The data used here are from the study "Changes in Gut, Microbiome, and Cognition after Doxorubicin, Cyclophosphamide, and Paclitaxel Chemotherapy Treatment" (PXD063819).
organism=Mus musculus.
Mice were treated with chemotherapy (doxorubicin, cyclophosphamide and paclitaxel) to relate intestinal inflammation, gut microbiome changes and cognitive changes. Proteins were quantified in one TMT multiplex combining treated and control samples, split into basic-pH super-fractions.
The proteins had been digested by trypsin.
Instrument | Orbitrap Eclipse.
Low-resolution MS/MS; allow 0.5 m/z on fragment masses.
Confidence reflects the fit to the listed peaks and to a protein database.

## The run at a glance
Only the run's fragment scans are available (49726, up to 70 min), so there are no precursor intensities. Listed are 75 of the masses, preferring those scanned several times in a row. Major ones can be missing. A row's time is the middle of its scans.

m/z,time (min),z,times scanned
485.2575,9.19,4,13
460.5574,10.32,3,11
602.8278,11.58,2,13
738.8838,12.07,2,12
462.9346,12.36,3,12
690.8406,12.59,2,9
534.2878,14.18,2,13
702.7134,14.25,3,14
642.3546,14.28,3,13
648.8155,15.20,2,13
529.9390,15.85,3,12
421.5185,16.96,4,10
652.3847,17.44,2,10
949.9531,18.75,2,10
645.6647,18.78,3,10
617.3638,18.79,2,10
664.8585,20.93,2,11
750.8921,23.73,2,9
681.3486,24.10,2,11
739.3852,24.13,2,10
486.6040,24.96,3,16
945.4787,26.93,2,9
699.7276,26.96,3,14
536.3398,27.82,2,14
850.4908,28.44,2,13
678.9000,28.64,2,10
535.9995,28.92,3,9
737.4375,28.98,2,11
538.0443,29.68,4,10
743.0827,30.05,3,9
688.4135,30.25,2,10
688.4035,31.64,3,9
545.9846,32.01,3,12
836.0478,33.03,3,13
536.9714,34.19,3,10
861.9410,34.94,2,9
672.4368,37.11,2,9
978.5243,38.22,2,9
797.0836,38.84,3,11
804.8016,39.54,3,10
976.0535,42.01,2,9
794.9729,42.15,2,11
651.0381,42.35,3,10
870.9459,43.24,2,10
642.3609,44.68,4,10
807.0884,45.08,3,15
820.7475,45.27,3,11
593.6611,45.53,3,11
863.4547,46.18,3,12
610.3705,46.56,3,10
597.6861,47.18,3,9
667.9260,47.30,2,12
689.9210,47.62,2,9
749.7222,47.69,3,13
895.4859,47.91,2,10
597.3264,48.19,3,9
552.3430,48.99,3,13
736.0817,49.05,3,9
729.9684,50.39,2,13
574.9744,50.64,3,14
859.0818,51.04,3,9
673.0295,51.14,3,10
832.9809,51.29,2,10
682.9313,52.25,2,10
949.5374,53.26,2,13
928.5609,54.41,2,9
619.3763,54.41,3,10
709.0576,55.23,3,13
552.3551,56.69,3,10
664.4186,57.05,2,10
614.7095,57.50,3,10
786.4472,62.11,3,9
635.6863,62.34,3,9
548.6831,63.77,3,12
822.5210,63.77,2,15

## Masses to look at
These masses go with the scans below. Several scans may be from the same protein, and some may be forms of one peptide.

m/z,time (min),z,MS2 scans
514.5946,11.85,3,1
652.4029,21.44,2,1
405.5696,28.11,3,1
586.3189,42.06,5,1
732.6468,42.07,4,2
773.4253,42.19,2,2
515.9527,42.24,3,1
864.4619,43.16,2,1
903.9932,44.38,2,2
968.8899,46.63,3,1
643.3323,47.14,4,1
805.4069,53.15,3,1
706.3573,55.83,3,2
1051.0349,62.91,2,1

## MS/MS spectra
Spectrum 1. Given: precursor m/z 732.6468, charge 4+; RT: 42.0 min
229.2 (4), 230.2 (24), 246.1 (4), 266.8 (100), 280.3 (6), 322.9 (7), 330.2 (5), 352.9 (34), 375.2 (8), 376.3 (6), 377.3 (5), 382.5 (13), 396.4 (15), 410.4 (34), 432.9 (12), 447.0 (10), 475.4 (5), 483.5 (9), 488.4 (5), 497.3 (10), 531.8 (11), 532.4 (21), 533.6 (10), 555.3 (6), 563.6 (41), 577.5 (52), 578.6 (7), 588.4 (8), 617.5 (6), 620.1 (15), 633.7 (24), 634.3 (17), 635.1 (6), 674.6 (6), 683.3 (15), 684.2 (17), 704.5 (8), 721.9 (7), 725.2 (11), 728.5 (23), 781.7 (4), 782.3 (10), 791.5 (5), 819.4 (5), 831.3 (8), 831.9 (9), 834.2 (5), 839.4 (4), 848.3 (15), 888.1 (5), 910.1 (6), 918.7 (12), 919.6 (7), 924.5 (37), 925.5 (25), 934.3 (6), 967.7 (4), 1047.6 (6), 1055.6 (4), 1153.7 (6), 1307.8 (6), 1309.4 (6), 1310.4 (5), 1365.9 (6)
Fragment assignments: 532.4: y2, 266.8: y2^2, 704.5: y4, 352.9: y4^2, 819.4: y5, 410.4: y5^2, 934.3: y6, 1047.6: y7, 617.5: y8^2, 831.9: y12^2, 888.1: y13^2, 322.9: b2^2, 791.5: b3, 396.4: b3^2, 447.0: b4^2, 497.3: b5^2, 1153.7: b6, 577.5: b6^2, 633.7: b7^2, 1365.9: b8, 683.3: b8^2, 848.3: b11^2, 918.7: b18^3, 725.2: b9-H2O^2, 782.3: y11^2 or b10-H2O^2, 533.6: y2 iso1
Match: [TMT6plex]-K[TMT6plex]GFTTC[Carbamidomethyl]IVTNNWLDDGDK[TMT6plex]R [secure]
From: Bifunctional epoxide hydrolase 2 (Ephx2, P34914)

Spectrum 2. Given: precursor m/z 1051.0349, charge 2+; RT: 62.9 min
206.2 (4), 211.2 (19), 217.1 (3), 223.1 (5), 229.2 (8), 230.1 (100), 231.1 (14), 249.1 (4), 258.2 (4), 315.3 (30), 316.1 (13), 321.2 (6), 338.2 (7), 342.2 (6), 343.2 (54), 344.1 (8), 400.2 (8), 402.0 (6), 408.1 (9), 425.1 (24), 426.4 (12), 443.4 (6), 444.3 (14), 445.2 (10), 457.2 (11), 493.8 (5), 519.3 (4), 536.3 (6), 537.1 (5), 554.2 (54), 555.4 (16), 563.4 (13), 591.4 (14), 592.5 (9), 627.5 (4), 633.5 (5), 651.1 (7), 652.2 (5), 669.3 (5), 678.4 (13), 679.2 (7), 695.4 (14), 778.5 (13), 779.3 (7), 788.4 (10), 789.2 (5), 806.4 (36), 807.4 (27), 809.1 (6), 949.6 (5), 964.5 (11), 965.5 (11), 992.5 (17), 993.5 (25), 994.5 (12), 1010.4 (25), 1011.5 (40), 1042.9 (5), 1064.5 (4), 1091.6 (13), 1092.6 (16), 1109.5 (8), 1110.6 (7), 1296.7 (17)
Fragment assignments: 338.2: y2, 425.1: y3, 554.2: y4, 669.3: y5, 457.2: y7^2, 1010.4: y8, 1109.5: y9, 343.2: b1, 444.3: b2, 591.4: b3, 678.4: b4, 806.4: b5, 992.5: b6, 1091.6: b7, 321.2: y2-NH3, 408.1: y3-NH3, 536.3: y4-H2O, 993.5: y8-NH3, 788.4: b5-H2O, 315.3: a1, 563.4: a3, 778.5: a5, 964.5: a6, 994.5: y8-NH3 iso1, 1110.6: y9 iso1
Match: [TMT6plex]-ITFSQWVPLMDESYR [secure]
From: Bifunctional epoxide hydrolase 2 (Ephx2, P34914)

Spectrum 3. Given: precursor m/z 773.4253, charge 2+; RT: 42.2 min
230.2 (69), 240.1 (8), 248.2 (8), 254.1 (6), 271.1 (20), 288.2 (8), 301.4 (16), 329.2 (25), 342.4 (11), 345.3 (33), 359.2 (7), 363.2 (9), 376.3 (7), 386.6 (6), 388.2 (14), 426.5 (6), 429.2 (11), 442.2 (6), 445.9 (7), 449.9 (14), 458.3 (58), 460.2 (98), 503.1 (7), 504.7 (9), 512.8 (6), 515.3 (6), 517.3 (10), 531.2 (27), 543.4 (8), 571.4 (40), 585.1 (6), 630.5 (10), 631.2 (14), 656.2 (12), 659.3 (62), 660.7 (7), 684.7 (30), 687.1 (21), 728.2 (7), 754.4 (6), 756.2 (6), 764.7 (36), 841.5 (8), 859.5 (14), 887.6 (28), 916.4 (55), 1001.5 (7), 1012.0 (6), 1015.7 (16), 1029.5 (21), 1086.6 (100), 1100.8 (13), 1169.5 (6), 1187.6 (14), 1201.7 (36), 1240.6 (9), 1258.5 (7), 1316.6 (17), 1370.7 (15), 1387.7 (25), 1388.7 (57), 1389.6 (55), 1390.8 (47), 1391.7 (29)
Fragment assignments: 288.2: y2, 359.2: y3, 517.3: y5, 630.5: y6, 887.6: y9, 1015.7: y10, 1086.6: y11, 1201.7: y12, 345.3: b1, 460.2: b2, 531.2: b3, 659.3: b4, 859.5: b6, 916.4: b7, 1029.5: b8, 1187.6: b10, 1258.5: b11, 429.2: y4-NH3, 442.2: b2-H2O, 754.4: b5-H2O, 841.5: b6-H2O, 1169.5: b10-H2O, 1240.6: b11-H2O, 503.1: a3, 1001.5: a8, 764.7: parent-H2O^2
Match: [TMT6plex]-DDAQLSGLASALR [secure]
From: Cell cycle control protein 50B (Tmem30b, Q8BHG3)

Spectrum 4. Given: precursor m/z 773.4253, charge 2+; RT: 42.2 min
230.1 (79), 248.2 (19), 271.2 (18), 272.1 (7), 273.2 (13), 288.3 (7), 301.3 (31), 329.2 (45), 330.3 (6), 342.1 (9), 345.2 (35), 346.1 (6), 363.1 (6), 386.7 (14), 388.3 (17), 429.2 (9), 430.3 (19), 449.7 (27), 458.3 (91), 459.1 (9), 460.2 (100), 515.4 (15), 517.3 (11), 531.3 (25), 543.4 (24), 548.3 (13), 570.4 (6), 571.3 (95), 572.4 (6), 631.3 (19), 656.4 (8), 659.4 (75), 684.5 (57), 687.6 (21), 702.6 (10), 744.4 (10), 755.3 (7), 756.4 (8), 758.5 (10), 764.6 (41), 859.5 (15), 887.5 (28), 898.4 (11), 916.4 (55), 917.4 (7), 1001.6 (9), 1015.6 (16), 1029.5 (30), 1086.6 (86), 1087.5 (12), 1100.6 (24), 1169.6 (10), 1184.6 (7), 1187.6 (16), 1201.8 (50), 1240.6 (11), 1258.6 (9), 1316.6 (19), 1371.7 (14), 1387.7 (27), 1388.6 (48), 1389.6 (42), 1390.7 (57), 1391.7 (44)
The same precursor as scan 3 and at about the same time. Shared peaks include that scan's b10, b11, y2, y5, y9, y10, y11 and y12.
Fragment assignments: 288.3: y2, 517.3: y5, 687.6: y7, 887.5: y9, 1015.6: y10, 1086.6: y11, 1201.8: y12, 345.2: b1, 460.2: b2, 531.3: b3, 659.4: b4, 859.5: b6, 916.4: b7, 1029.5: b8, 1100.6: b9, 1187.6: b10, 1258.6: b11, 1371.7: b12, 271.2: y2-NH3, 342.1: y3-NH3, 429.2: y4-NH3, 756.4: y8-H2O, 1184.6: y12-NH3, 755.3: b5-NH3, 898.4: b7-H2O, 1169.6: b10-H2O, 1240.6: b11-H2O, 631.3: a4, 744.4: a5, 1001.6: a8, 764.6: parent-H2O^2, 917.4: b7 iso1, 1087.5: y11 iso1
Match: [TMT6plex]-DDAQLSGLASALR [secure]
From: Cell cycle control protein 50B (Tmem30b, Q8BHG3)

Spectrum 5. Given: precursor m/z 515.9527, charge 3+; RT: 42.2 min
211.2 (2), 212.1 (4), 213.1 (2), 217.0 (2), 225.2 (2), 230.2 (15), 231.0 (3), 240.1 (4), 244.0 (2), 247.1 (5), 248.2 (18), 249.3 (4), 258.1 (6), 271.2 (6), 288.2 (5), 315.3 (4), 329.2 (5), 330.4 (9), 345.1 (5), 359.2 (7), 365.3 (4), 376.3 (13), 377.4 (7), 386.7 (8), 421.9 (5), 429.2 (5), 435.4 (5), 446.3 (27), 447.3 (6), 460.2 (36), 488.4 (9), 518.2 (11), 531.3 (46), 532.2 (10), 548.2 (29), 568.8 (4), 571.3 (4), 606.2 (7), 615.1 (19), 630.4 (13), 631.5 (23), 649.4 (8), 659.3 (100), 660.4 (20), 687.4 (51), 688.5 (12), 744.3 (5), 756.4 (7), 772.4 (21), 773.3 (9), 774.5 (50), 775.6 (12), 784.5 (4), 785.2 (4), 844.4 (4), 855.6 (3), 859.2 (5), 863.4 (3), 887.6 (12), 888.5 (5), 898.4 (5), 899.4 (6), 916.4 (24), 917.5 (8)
Same neutral mass as scan 3, at another charge and at about the same time. The peaks in common include that scan's b2, b3, b4, b7, y2, y3, y6 and y9.
Fragment assignments: 288.2: y2, 359.2: y3, 446.3: y4, 630.4: y6, 687.4: y7, 774.5: y8, 887.6: y9, 345.1: b1, 460.2: b2, 531.3: b3, 659.3: b4, 330.4: b4^2, 772.4: b5, 916.4: b7, 271.2: y2-NH3, 898.4: b7-H2O, 899.4: b7-NH3, 447.3: y4 iso1, 532.2: b3 iso1, 660.4: b4 iso1, 688.5: y7 iso1, 773.3: b5 iso1, 775.6: y8 iso1, 888.5: y9 iso1, 917.5: b7 iso1
Match: [TMT6plex]-DDAQLSGLASALR [secure]
From: Cell cycle control protein 50B (Tmem30b, Q8BHG3)

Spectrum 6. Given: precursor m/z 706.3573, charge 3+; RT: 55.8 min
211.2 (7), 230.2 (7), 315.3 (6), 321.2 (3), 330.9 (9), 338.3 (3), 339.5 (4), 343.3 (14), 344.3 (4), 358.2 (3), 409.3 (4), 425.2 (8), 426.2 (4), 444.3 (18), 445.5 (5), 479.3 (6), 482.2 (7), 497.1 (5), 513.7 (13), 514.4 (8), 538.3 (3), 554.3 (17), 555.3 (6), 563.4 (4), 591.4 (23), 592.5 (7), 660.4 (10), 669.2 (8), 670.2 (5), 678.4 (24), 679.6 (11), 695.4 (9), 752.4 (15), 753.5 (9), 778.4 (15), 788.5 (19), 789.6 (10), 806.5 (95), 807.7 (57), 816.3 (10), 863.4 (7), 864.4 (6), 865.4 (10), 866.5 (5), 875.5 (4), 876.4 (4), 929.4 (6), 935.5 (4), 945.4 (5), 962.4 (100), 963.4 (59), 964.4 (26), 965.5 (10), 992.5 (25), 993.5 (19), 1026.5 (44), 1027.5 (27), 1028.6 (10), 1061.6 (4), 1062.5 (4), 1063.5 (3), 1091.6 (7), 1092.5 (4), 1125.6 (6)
Relative to scan 2, the neutral mass is about 15.99 Da heavier. Recurring here: scan 2's b4, b5, b6, b7, y2, y3, y4 and y5. Shifted by that mass: that scan's y8 to 1026.5, y9 to 1125.6.
Fragment assignments: 338.3: y2, 425.2: y3, 554.3: y4, 669.2: y5, 816.3: y6, 929.4: y7, 1026.5: y8, 513.7: y8^2, 1125.6: y9, 343.3: b1, 444.3: b2, 591.4: b3, 678.4: b4, 806.5: b5, 992.5: b6, 1091.6: b7, 321.2: y2-NH3, 660.4: b4-H2O, 788.5: b5-H2O, 315.3: a1, 445.5: b2 iso1, 555.3: y4 iso1, 592.5: b3 iso1, 789.6: b5-H2O iso1, 807.7: b5 iso1, 993.5: b6 iso1, 1027.5: y8 iso1, 1092.5: b7 iso1
Match: [TMT6plex]-ITFSQWVPLM[Oxidation]DESYR [secure]
From: Bifunctional epoxide hydrolase 2 (Ephx2, P34914)

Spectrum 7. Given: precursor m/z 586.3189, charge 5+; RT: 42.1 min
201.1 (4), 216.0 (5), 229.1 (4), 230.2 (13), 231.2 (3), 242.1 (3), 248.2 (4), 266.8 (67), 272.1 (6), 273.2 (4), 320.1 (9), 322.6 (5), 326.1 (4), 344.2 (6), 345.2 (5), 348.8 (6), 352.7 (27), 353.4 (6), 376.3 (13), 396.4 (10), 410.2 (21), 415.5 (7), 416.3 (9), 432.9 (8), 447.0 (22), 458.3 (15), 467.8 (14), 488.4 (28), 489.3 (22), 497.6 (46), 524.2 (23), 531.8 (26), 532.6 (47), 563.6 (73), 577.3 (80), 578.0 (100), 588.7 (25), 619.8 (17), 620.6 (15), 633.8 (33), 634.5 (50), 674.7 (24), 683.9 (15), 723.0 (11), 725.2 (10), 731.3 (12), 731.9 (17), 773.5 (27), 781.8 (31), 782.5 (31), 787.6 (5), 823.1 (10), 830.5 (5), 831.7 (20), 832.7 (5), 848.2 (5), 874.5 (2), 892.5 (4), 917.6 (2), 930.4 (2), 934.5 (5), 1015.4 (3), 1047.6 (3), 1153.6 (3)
Same neutral mass as scan 1, at another charge and at about the same time. Shared peaks include that scan's b11^2, y2, y2^2, y4^2, y5^2, y6, y7 and y12^2.
Fragment assignments: 532.6: y2, 266.8: y2^2, 352.7: y4^2, 410.2: y5^2, 934.5: y6, 467.8: y6^2, 1047.6: y7, 524.2: y7^2, 731.3: y10^2, 781.8: y11^2, 831.7: y12^2, 322.6: b2^2, 396.4: b3^2, 892.5: b4, 447.0: b4^2, 497.6: b5^2, 1153.6: b6, 577.3: b6^2, 633.8: b7^2, 848.2: b11^2, 874.5: b4-H2O, 725.2: b9-H2O^2, 773.5: b3-H2O or y11-NH3^2
Match: [TMT6plex]-K[TMT6plex]GFTTC[Carbamidomethyl]IVTNNWLDDGDK[TMT6plex]R [secure]
From: Bifunctional epoxide hydrolase 2 (Ephx2, P34914)

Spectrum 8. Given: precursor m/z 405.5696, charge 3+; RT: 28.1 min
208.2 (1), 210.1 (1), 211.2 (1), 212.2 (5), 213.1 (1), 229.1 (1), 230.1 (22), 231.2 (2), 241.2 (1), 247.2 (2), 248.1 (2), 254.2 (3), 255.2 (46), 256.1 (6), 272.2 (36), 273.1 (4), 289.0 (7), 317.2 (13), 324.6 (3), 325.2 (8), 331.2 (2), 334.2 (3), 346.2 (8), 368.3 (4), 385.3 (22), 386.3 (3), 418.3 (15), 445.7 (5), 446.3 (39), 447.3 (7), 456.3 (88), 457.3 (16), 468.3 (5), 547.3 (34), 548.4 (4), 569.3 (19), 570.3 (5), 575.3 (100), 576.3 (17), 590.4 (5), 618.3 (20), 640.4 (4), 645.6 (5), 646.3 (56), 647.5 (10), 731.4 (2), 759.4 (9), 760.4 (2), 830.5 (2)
Fragment assignments: 272.2: y2, 385.3: y3, 456.3: y4, 569.3: y5, 640.4: y6, 317.2: b1, 446.3: b2, 575.3: b3, 646.3: b4, 759.4: b5, 830.5: b6, 254.2: y2-H2O, 255.2: y2-NH3, 368.3: y3-NH3, 418.3: a2, 547.3: a3, 618.3: a4, 386.3: y3 iso1, 447.3: b2 iso1, 457.3: y4 iso1, 570.3: y5 iso1, 576.3: b3 iso1, 647.5: b4 iso1, 760.4: b5 iso1
Match: [TMT6plex]-SEEALALPR [secure]
From: Bifunctional epoxide hydrolase 2 (Ephx2, P34914)

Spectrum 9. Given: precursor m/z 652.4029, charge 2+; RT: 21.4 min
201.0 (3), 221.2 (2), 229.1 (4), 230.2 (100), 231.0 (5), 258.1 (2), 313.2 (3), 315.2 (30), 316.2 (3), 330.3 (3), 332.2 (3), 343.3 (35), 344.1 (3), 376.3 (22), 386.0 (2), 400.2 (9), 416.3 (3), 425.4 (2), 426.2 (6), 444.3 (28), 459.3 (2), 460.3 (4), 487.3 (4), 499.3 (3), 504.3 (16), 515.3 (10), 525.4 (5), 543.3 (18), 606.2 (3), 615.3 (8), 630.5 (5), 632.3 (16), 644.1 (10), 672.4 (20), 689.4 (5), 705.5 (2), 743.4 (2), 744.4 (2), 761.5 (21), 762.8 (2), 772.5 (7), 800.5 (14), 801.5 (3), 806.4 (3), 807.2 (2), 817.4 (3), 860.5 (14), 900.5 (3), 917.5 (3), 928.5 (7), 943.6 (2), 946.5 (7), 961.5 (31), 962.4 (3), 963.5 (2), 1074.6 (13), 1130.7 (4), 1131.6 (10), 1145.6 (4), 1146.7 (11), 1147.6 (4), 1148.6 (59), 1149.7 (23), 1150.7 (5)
Fragment assignments: 376.3: y1, 504.3: y2, 632.3: y3, 761.5: y4, 860.5: y5, 961.5: y6, 343.3: b1, 444.3: b2, 543.3: b3, 672.4: b4, 800.5: b5, 928.5: b6, 487.3: y2-NH3, 615.3: y3-NH3, 743.4: y4-H2O, 943.6: y6-H2O, 426.2: b2-H2O, 525.4: b3-H2O, 315.2: a1, 416.3: a2, 515.3: a3, 772.5: a5, 900.5: a6, 801.5: b5 iso1, 962.4: y6 iso1
Match: [TMT6plex]-ITVEQQK[TMT6plex] [secure]
From: Ras-related protein Rab-8A (Rab8a, P55258)

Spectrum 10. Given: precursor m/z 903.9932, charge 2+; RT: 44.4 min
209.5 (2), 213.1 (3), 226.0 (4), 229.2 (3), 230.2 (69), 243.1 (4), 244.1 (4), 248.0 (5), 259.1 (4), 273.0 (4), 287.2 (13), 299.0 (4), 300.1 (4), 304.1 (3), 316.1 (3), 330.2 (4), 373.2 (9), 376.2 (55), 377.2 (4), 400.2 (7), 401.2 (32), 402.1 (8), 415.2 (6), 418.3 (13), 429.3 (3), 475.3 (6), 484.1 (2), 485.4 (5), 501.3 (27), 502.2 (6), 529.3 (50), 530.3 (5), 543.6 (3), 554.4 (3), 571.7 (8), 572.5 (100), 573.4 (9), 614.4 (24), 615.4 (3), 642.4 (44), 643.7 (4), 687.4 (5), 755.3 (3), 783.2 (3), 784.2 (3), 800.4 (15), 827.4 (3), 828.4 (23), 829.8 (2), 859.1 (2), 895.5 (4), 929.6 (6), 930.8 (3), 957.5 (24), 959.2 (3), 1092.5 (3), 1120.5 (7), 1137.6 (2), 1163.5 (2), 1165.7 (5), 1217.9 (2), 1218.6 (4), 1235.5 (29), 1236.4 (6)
Fragment assignments: 376.2: y1, 475.3: y2, 572.5: y3, 687.4: y4, 1165.7: y7, 287.2: b1, 401.2: b2, 529.3: b3, 642.4: b4, 828.4: b5, 957.5: b6, 1120.5: b7, 1235.5: b8, 554.4: y3-H2O, 1218.6: b8-NH3, 259.1: a1, 373.2: a2, 501.3: a3, 614.4: a4, 800.4: a5, 1092.5: a7, 377.2: y1 iso1, 402.1: b2 iso1, 530.3: b3 iso1, 573.4: y3 iso1, 1236.4: b8 iso1
Match: [TMT6plex]-GNQLWEYDPVK[TMT6plex] [secure]
From: Polypeptide N-acetylgalactosaminyltransferase 1 (Galnt1, O08912)

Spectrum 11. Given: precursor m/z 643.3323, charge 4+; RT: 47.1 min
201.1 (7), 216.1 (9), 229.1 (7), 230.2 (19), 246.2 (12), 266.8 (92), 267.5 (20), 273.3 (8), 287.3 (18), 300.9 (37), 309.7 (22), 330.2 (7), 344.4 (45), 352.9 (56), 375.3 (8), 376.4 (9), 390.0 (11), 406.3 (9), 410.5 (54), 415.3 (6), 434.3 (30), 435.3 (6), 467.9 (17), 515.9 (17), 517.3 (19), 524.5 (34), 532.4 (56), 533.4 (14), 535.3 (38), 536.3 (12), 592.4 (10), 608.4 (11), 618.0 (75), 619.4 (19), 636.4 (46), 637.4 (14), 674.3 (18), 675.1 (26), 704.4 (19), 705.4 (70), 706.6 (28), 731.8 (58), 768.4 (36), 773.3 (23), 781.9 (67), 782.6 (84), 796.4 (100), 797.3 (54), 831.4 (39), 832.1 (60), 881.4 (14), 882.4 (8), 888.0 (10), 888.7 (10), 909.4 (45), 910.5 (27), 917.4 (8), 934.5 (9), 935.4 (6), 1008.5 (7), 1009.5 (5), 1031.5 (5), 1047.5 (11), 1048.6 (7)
Relative to scan 1, the neutral mass is about 357.26 Da lighter. Recurring here: scan 1's y2, y2^2, y4, y4^2, y6, y7 and y13^2. Moved by the same mass: scan 1's b3 to 434.3 (b2 here), b6 to 796.4 (b5 here), b8 to 1008.5 (b7 here).
Fragment assignments: 532.4: y2, 266.8: y2^2, 704.4: y4, 352.9: y4^2, 934.5: y6, 467.9: y6^2, 1047.5: y7, 524.5: y7^2, 674.3: y9^2, 731.8: y10^2, 781.9: y11^2, 831.4: y12^2, 888.0: y13^2, 592.4: y13^3, 287.3: b1, 434.3: b2, 535.3: b3, 636.4: b4, 796.4: b5, 909.4: b6, 1008.5: b7, 917.4: y6-NH3, 517.3: b3-H2O, 406.3: a2, 881.4: a6, 435.3: b2 iso1, 533.4: y2 iso1, 536.3: b3 iso1, 637.4: b4 iso1, 797.3: b5 iso1, 910.5: b6 iso1, 935.4: y6 iso1, 1009.5: b7 iso1, 1048.6: y7 iso1
Match: [TMT6plex]-GFTTC[Carbamidomethyl]IVTNNWLDDGDK[TMT6plex]R [secure]
From: Bifunctional epoxide hydrolase 2 (Ephx2, P34914)

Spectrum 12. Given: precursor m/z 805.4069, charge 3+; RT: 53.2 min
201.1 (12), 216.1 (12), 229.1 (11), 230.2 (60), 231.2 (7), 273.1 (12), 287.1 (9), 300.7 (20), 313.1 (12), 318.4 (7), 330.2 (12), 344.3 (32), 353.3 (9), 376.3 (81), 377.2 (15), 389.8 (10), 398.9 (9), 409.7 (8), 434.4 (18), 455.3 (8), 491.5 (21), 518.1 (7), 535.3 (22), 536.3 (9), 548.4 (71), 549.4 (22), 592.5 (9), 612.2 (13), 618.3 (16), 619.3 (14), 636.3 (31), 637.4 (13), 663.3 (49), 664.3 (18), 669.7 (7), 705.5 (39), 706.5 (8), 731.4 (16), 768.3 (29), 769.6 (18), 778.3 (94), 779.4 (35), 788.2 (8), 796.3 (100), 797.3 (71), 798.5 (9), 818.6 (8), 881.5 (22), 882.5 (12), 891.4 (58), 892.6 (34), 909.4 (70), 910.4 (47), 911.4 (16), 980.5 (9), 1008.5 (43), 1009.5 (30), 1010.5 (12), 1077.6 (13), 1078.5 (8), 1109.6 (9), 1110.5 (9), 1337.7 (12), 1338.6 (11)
Against scan 11, the neutral mass is about 156.10 Da lighter. The peaks in common include that scan's b1, b2, b3, b4, b5, b6 and b7. Moved by the same mass, divided by the ion's charge: scan 11's y2 to 376.3 (y1 here), y4 to 548.4 (y3 here), y6 to 778.3 (y5 here), y6^2 to 389.8 (y5^2 here), y7 to 891.4 (y6 here).
Fragment assignments: 376.3: y1, 548.4: y3, 663.3: y4, 778.3: y5, 389.8: y5^2, 891.4: y6, 1077.6: y7, 287.1: b1, 434.4: b2, 535.3: b3, 636.3: b4, 796.3: b5, 909.4: b6, 455.3: b6^2, 1008.5: b7, 1109.6: b8, 612.2: b9^2, 1337.7: b10, 669.7: b10^2, 618.3: b4-H2O, 768.3: a5, 980.5: a7, 377.2: y1 iso1, 536.3: b3 iso1, 549.4: y3 iso1, 637.4: b4 iso1, 664.3: y4 iso1, 779.4: y5 iso1, 892.6: y6 iso1, 910.4: b6 iso1, 1009.5: b7 iso1, 1078.5: y7 iso1, 1338.6: b10 iso1
Match: [TMT6plex]-GFTTC[Carbamidomethyl]IVTNNWLDDGDK[TMT6plex] [secure]
From: Bifunctional epoxide hydrolase 2 (Ephx2, P34914)

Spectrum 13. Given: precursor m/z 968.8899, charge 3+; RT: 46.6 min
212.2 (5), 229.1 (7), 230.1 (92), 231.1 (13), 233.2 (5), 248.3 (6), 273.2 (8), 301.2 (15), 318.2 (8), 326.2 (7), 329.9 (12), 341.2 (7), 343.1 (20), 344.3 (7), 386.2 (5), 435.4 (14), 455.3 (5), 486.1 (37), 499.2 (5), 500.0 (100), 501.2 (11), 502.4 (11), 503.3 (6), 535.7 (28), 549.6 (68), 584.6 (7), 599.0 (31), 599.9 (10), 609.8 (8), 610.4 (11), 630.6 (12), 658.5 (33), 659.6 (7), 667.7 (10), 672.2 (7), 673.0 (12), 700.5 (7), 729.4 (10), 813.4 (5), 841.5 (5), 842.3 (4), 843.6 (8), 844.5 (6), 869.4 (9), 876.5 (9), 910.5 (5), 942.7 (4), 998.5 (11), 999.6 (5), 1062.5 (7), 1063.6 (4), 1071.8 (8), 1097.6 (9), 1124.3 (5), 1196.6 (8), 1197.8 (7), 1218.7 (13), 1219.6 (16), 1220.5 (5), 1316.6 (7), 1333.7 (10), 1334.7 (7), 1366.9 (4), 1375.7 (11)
Fragment assignments: 343.1: y3, 700.5: y4, 813.4: y5, 1071.8: y8, 1218.7: y9, 609.8: y9^2, 1333.7: y10, 667.7: y10^2, 1124.3: y18^2, 301.2: b1, 658.5: b2, 329.9: b2^2, 435.4: b4^2, 998.5: b5, 500.0: b5^2, 1097.6: b6, 549.6: b6^2, 1196.6: b7, 599.0: b7^2, 729.4: b9^2, 229.1: y2-NH3, 326.2: y3-NH3, 910.5: y6-NH3, 273.2: a1, 659.6: b2 iso1, 999.6: b5 iso1, 1334.7: y10 iso1
Match: [TMT6plex]-AK[TMT6plex]PNEVVFLDDFGSNLK[TMT6plex]PAR [secure]
From: Bifunctional epoxide hydrolase 2 (Ephx2, P34914)

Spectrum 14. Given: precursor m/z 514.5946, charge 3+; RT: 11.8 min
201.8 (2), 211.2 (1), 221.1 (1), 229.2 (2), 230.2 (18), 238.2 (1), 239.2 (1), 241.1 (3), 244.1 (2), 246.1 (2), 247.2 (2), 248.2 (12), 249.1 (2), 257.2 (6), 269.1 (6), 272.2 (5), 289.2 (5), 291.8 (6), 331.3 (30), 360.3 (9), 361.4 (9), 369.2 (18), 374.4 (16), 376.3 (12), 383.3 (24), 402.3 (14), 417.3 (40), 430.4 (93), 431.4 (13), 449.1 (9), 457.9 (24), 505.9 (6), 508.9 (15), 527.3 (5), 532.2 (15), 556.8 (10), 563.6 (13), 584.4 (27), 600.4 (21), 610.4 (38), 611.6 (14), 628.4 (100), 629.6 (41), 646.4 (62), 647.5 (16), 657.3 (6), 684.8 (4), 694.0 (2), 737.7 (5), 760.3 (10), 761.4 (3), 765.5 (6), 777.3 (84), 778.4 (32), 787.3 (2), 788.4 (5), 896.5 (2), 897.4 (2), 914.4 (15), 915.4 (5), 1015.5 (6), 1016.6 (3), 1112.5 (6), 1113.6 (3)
Fragment assignments: 289.2: y2, 417.3: y3, 532.2: y4, 646.4: y5, 777.3: y6, 914.4: y7, 457.9: y7^2, 1015.5: y8, 1112.5: y9, 556.8: y9^2, 331.3: b1, 430.4: b2, 527.3: b3, 628.4: b4, 765.5: b5, 383.3: b5^2, 505.9: b7^2, 563.6: b8^2, 272.2: y2-NH3, 897.4: y7-NH3, 610.4: b4-H2O, 374.4: b5-H2O^2, 402.3: a2, 600.4: a4, 431.4: b2 iso1, 629.6: b4 iso1, 647.5: y5 iso1, 778.4: y6 iso1, 915.4: y7 iso1, 1016.6: y8 iso1, 1113.6: y9 iso1
Match: [TMT6plex]-TVPTHMNDQNR [secure]
From: Alpha-1,2-mannosyltransferase ALG9 (Alg9, Q8VDI9)

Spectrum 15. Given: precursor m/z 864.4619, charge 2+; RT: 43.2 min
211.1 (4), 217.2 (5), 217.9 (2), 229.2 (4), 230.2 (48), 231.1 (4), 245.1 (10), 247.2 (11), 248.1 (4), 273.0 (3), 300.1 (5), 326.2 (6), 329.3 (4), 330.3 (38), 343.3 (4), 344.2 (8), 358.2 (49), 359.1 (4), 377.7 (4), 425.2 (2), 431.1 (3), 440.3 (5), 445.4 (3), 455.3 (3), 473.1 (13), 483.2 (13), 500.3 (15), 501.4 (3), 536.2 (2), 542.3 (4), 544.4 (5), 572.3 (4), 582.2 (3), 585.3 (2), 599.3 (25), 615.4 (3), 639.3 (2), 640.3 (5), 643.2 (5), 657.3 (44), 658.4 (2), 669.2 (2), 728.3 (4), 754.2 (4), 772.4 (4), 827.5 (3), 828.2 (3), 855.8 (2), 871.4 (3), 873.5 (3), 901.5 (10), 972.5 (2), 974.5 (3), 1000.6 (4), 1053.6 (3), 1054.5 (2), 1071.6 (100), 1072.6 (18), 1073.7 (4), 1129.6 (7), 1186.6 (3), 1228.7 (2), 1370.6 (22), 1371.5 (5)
Fragment assignments: 500.3: y4, 599.3: y5, 728.3: y6, 827.5: y7, 974.5: y8, 1071.6: y9, 1186.6: y10, 1370.6: y12, 358.2: b1, 455.3: b2, 542.3: b3, 657.3: b4, 901.5: b6, 1000.6: b7, 1129.6: b8, 1228.7: b9, 483.2: y4-NH3, 582.2: y5-NH3, 1053.6: y9-H2O, 639.3: b4-H2O, 640.3: b4-NH3, 330.3: a1, 873.5: a6, 359.1: b1 iso1, 501.4: y4 iso1, 658.4: b4 iso1, 1072.6: y9 iso1, 1371.5: y12 iso1
Match: [TMT6plex]-QPSDPFVEVPLDR [secure]
From: Cell cycle control protein 50B (Tmem30b, Q8BHG3)

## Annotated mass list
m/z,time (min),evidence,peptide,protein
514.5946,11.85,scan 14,[TMT6plex]-TVPTHMNDQNR,Alg9
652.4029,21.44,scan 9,[TMT6plex]-ITVEQQK[TMT6plex],Rab8a
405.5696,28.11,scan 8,[TMT6plex]-SEEALALPR,Ephx2
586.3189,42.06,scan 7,[TMT6plex]-K[TMT6plex]GFTTC[Carbamidomethyl]IVTNNWLDDGDK[TMT6plex]R,Ephx2
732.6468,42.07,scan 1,[TMT6plex]-K[TMT6plex]GFTTC[Carbamidomethyl]IVTNNWLDDGDK[TMT6plex]R,Ephx2
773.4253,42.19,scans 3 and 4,[TMT6plex]-DDAQLSGLASALR,Tmem30b
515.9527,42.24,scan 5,[TMT6plex]-DDAQLSGLASALR,Tmem30b
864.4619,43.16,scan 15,[TMT6plex]-QPSDPFVEVPLDR,Tmem30b
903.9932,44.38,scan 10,[TMT6plex]-GNQLWEYDPVK[TMT6plex],Galnt1
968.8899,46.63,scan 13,[TMT6plex]-AK[TMT6plex]PNEVVFLDDFGSNLK[TMT6plex]PAR,Ephx2
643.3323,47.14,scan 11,[TMT6plex]-GFTTC[Carbamidomethyl]IVTNNWLDDGDK[TMT6plex]R,Ephx2
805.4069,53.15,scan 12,[TMT6plex]-GFTTC[Carbamidomethyl]IVTNNWLDDGDK[TMT6plex],Ephx2
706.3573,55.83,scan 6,[TMT6plex]-ITFSQWVPLM[Oxidation]DESYR,Ephx2
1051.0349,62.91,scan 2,[TMT6plex]-ITFSQWVPLMDESYR,Ephx2

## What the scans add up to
- Scans 1, 2, 6, 7, 8, 11, 12 and 13: 6 peptides of Bifunctional epoxide hydrolase 2 (Ephx2, P34914). These scans cover residues 26-34, 58-72, 115-133 and 175-194 of its 554 residues.
- Scans 3, 4, 5 and 15: 2 peptides of Cell cycle control protein 50B (Tmem30b, Q8BHG3). These scans cover residues 129-141 and 181-193 of its 353 residues.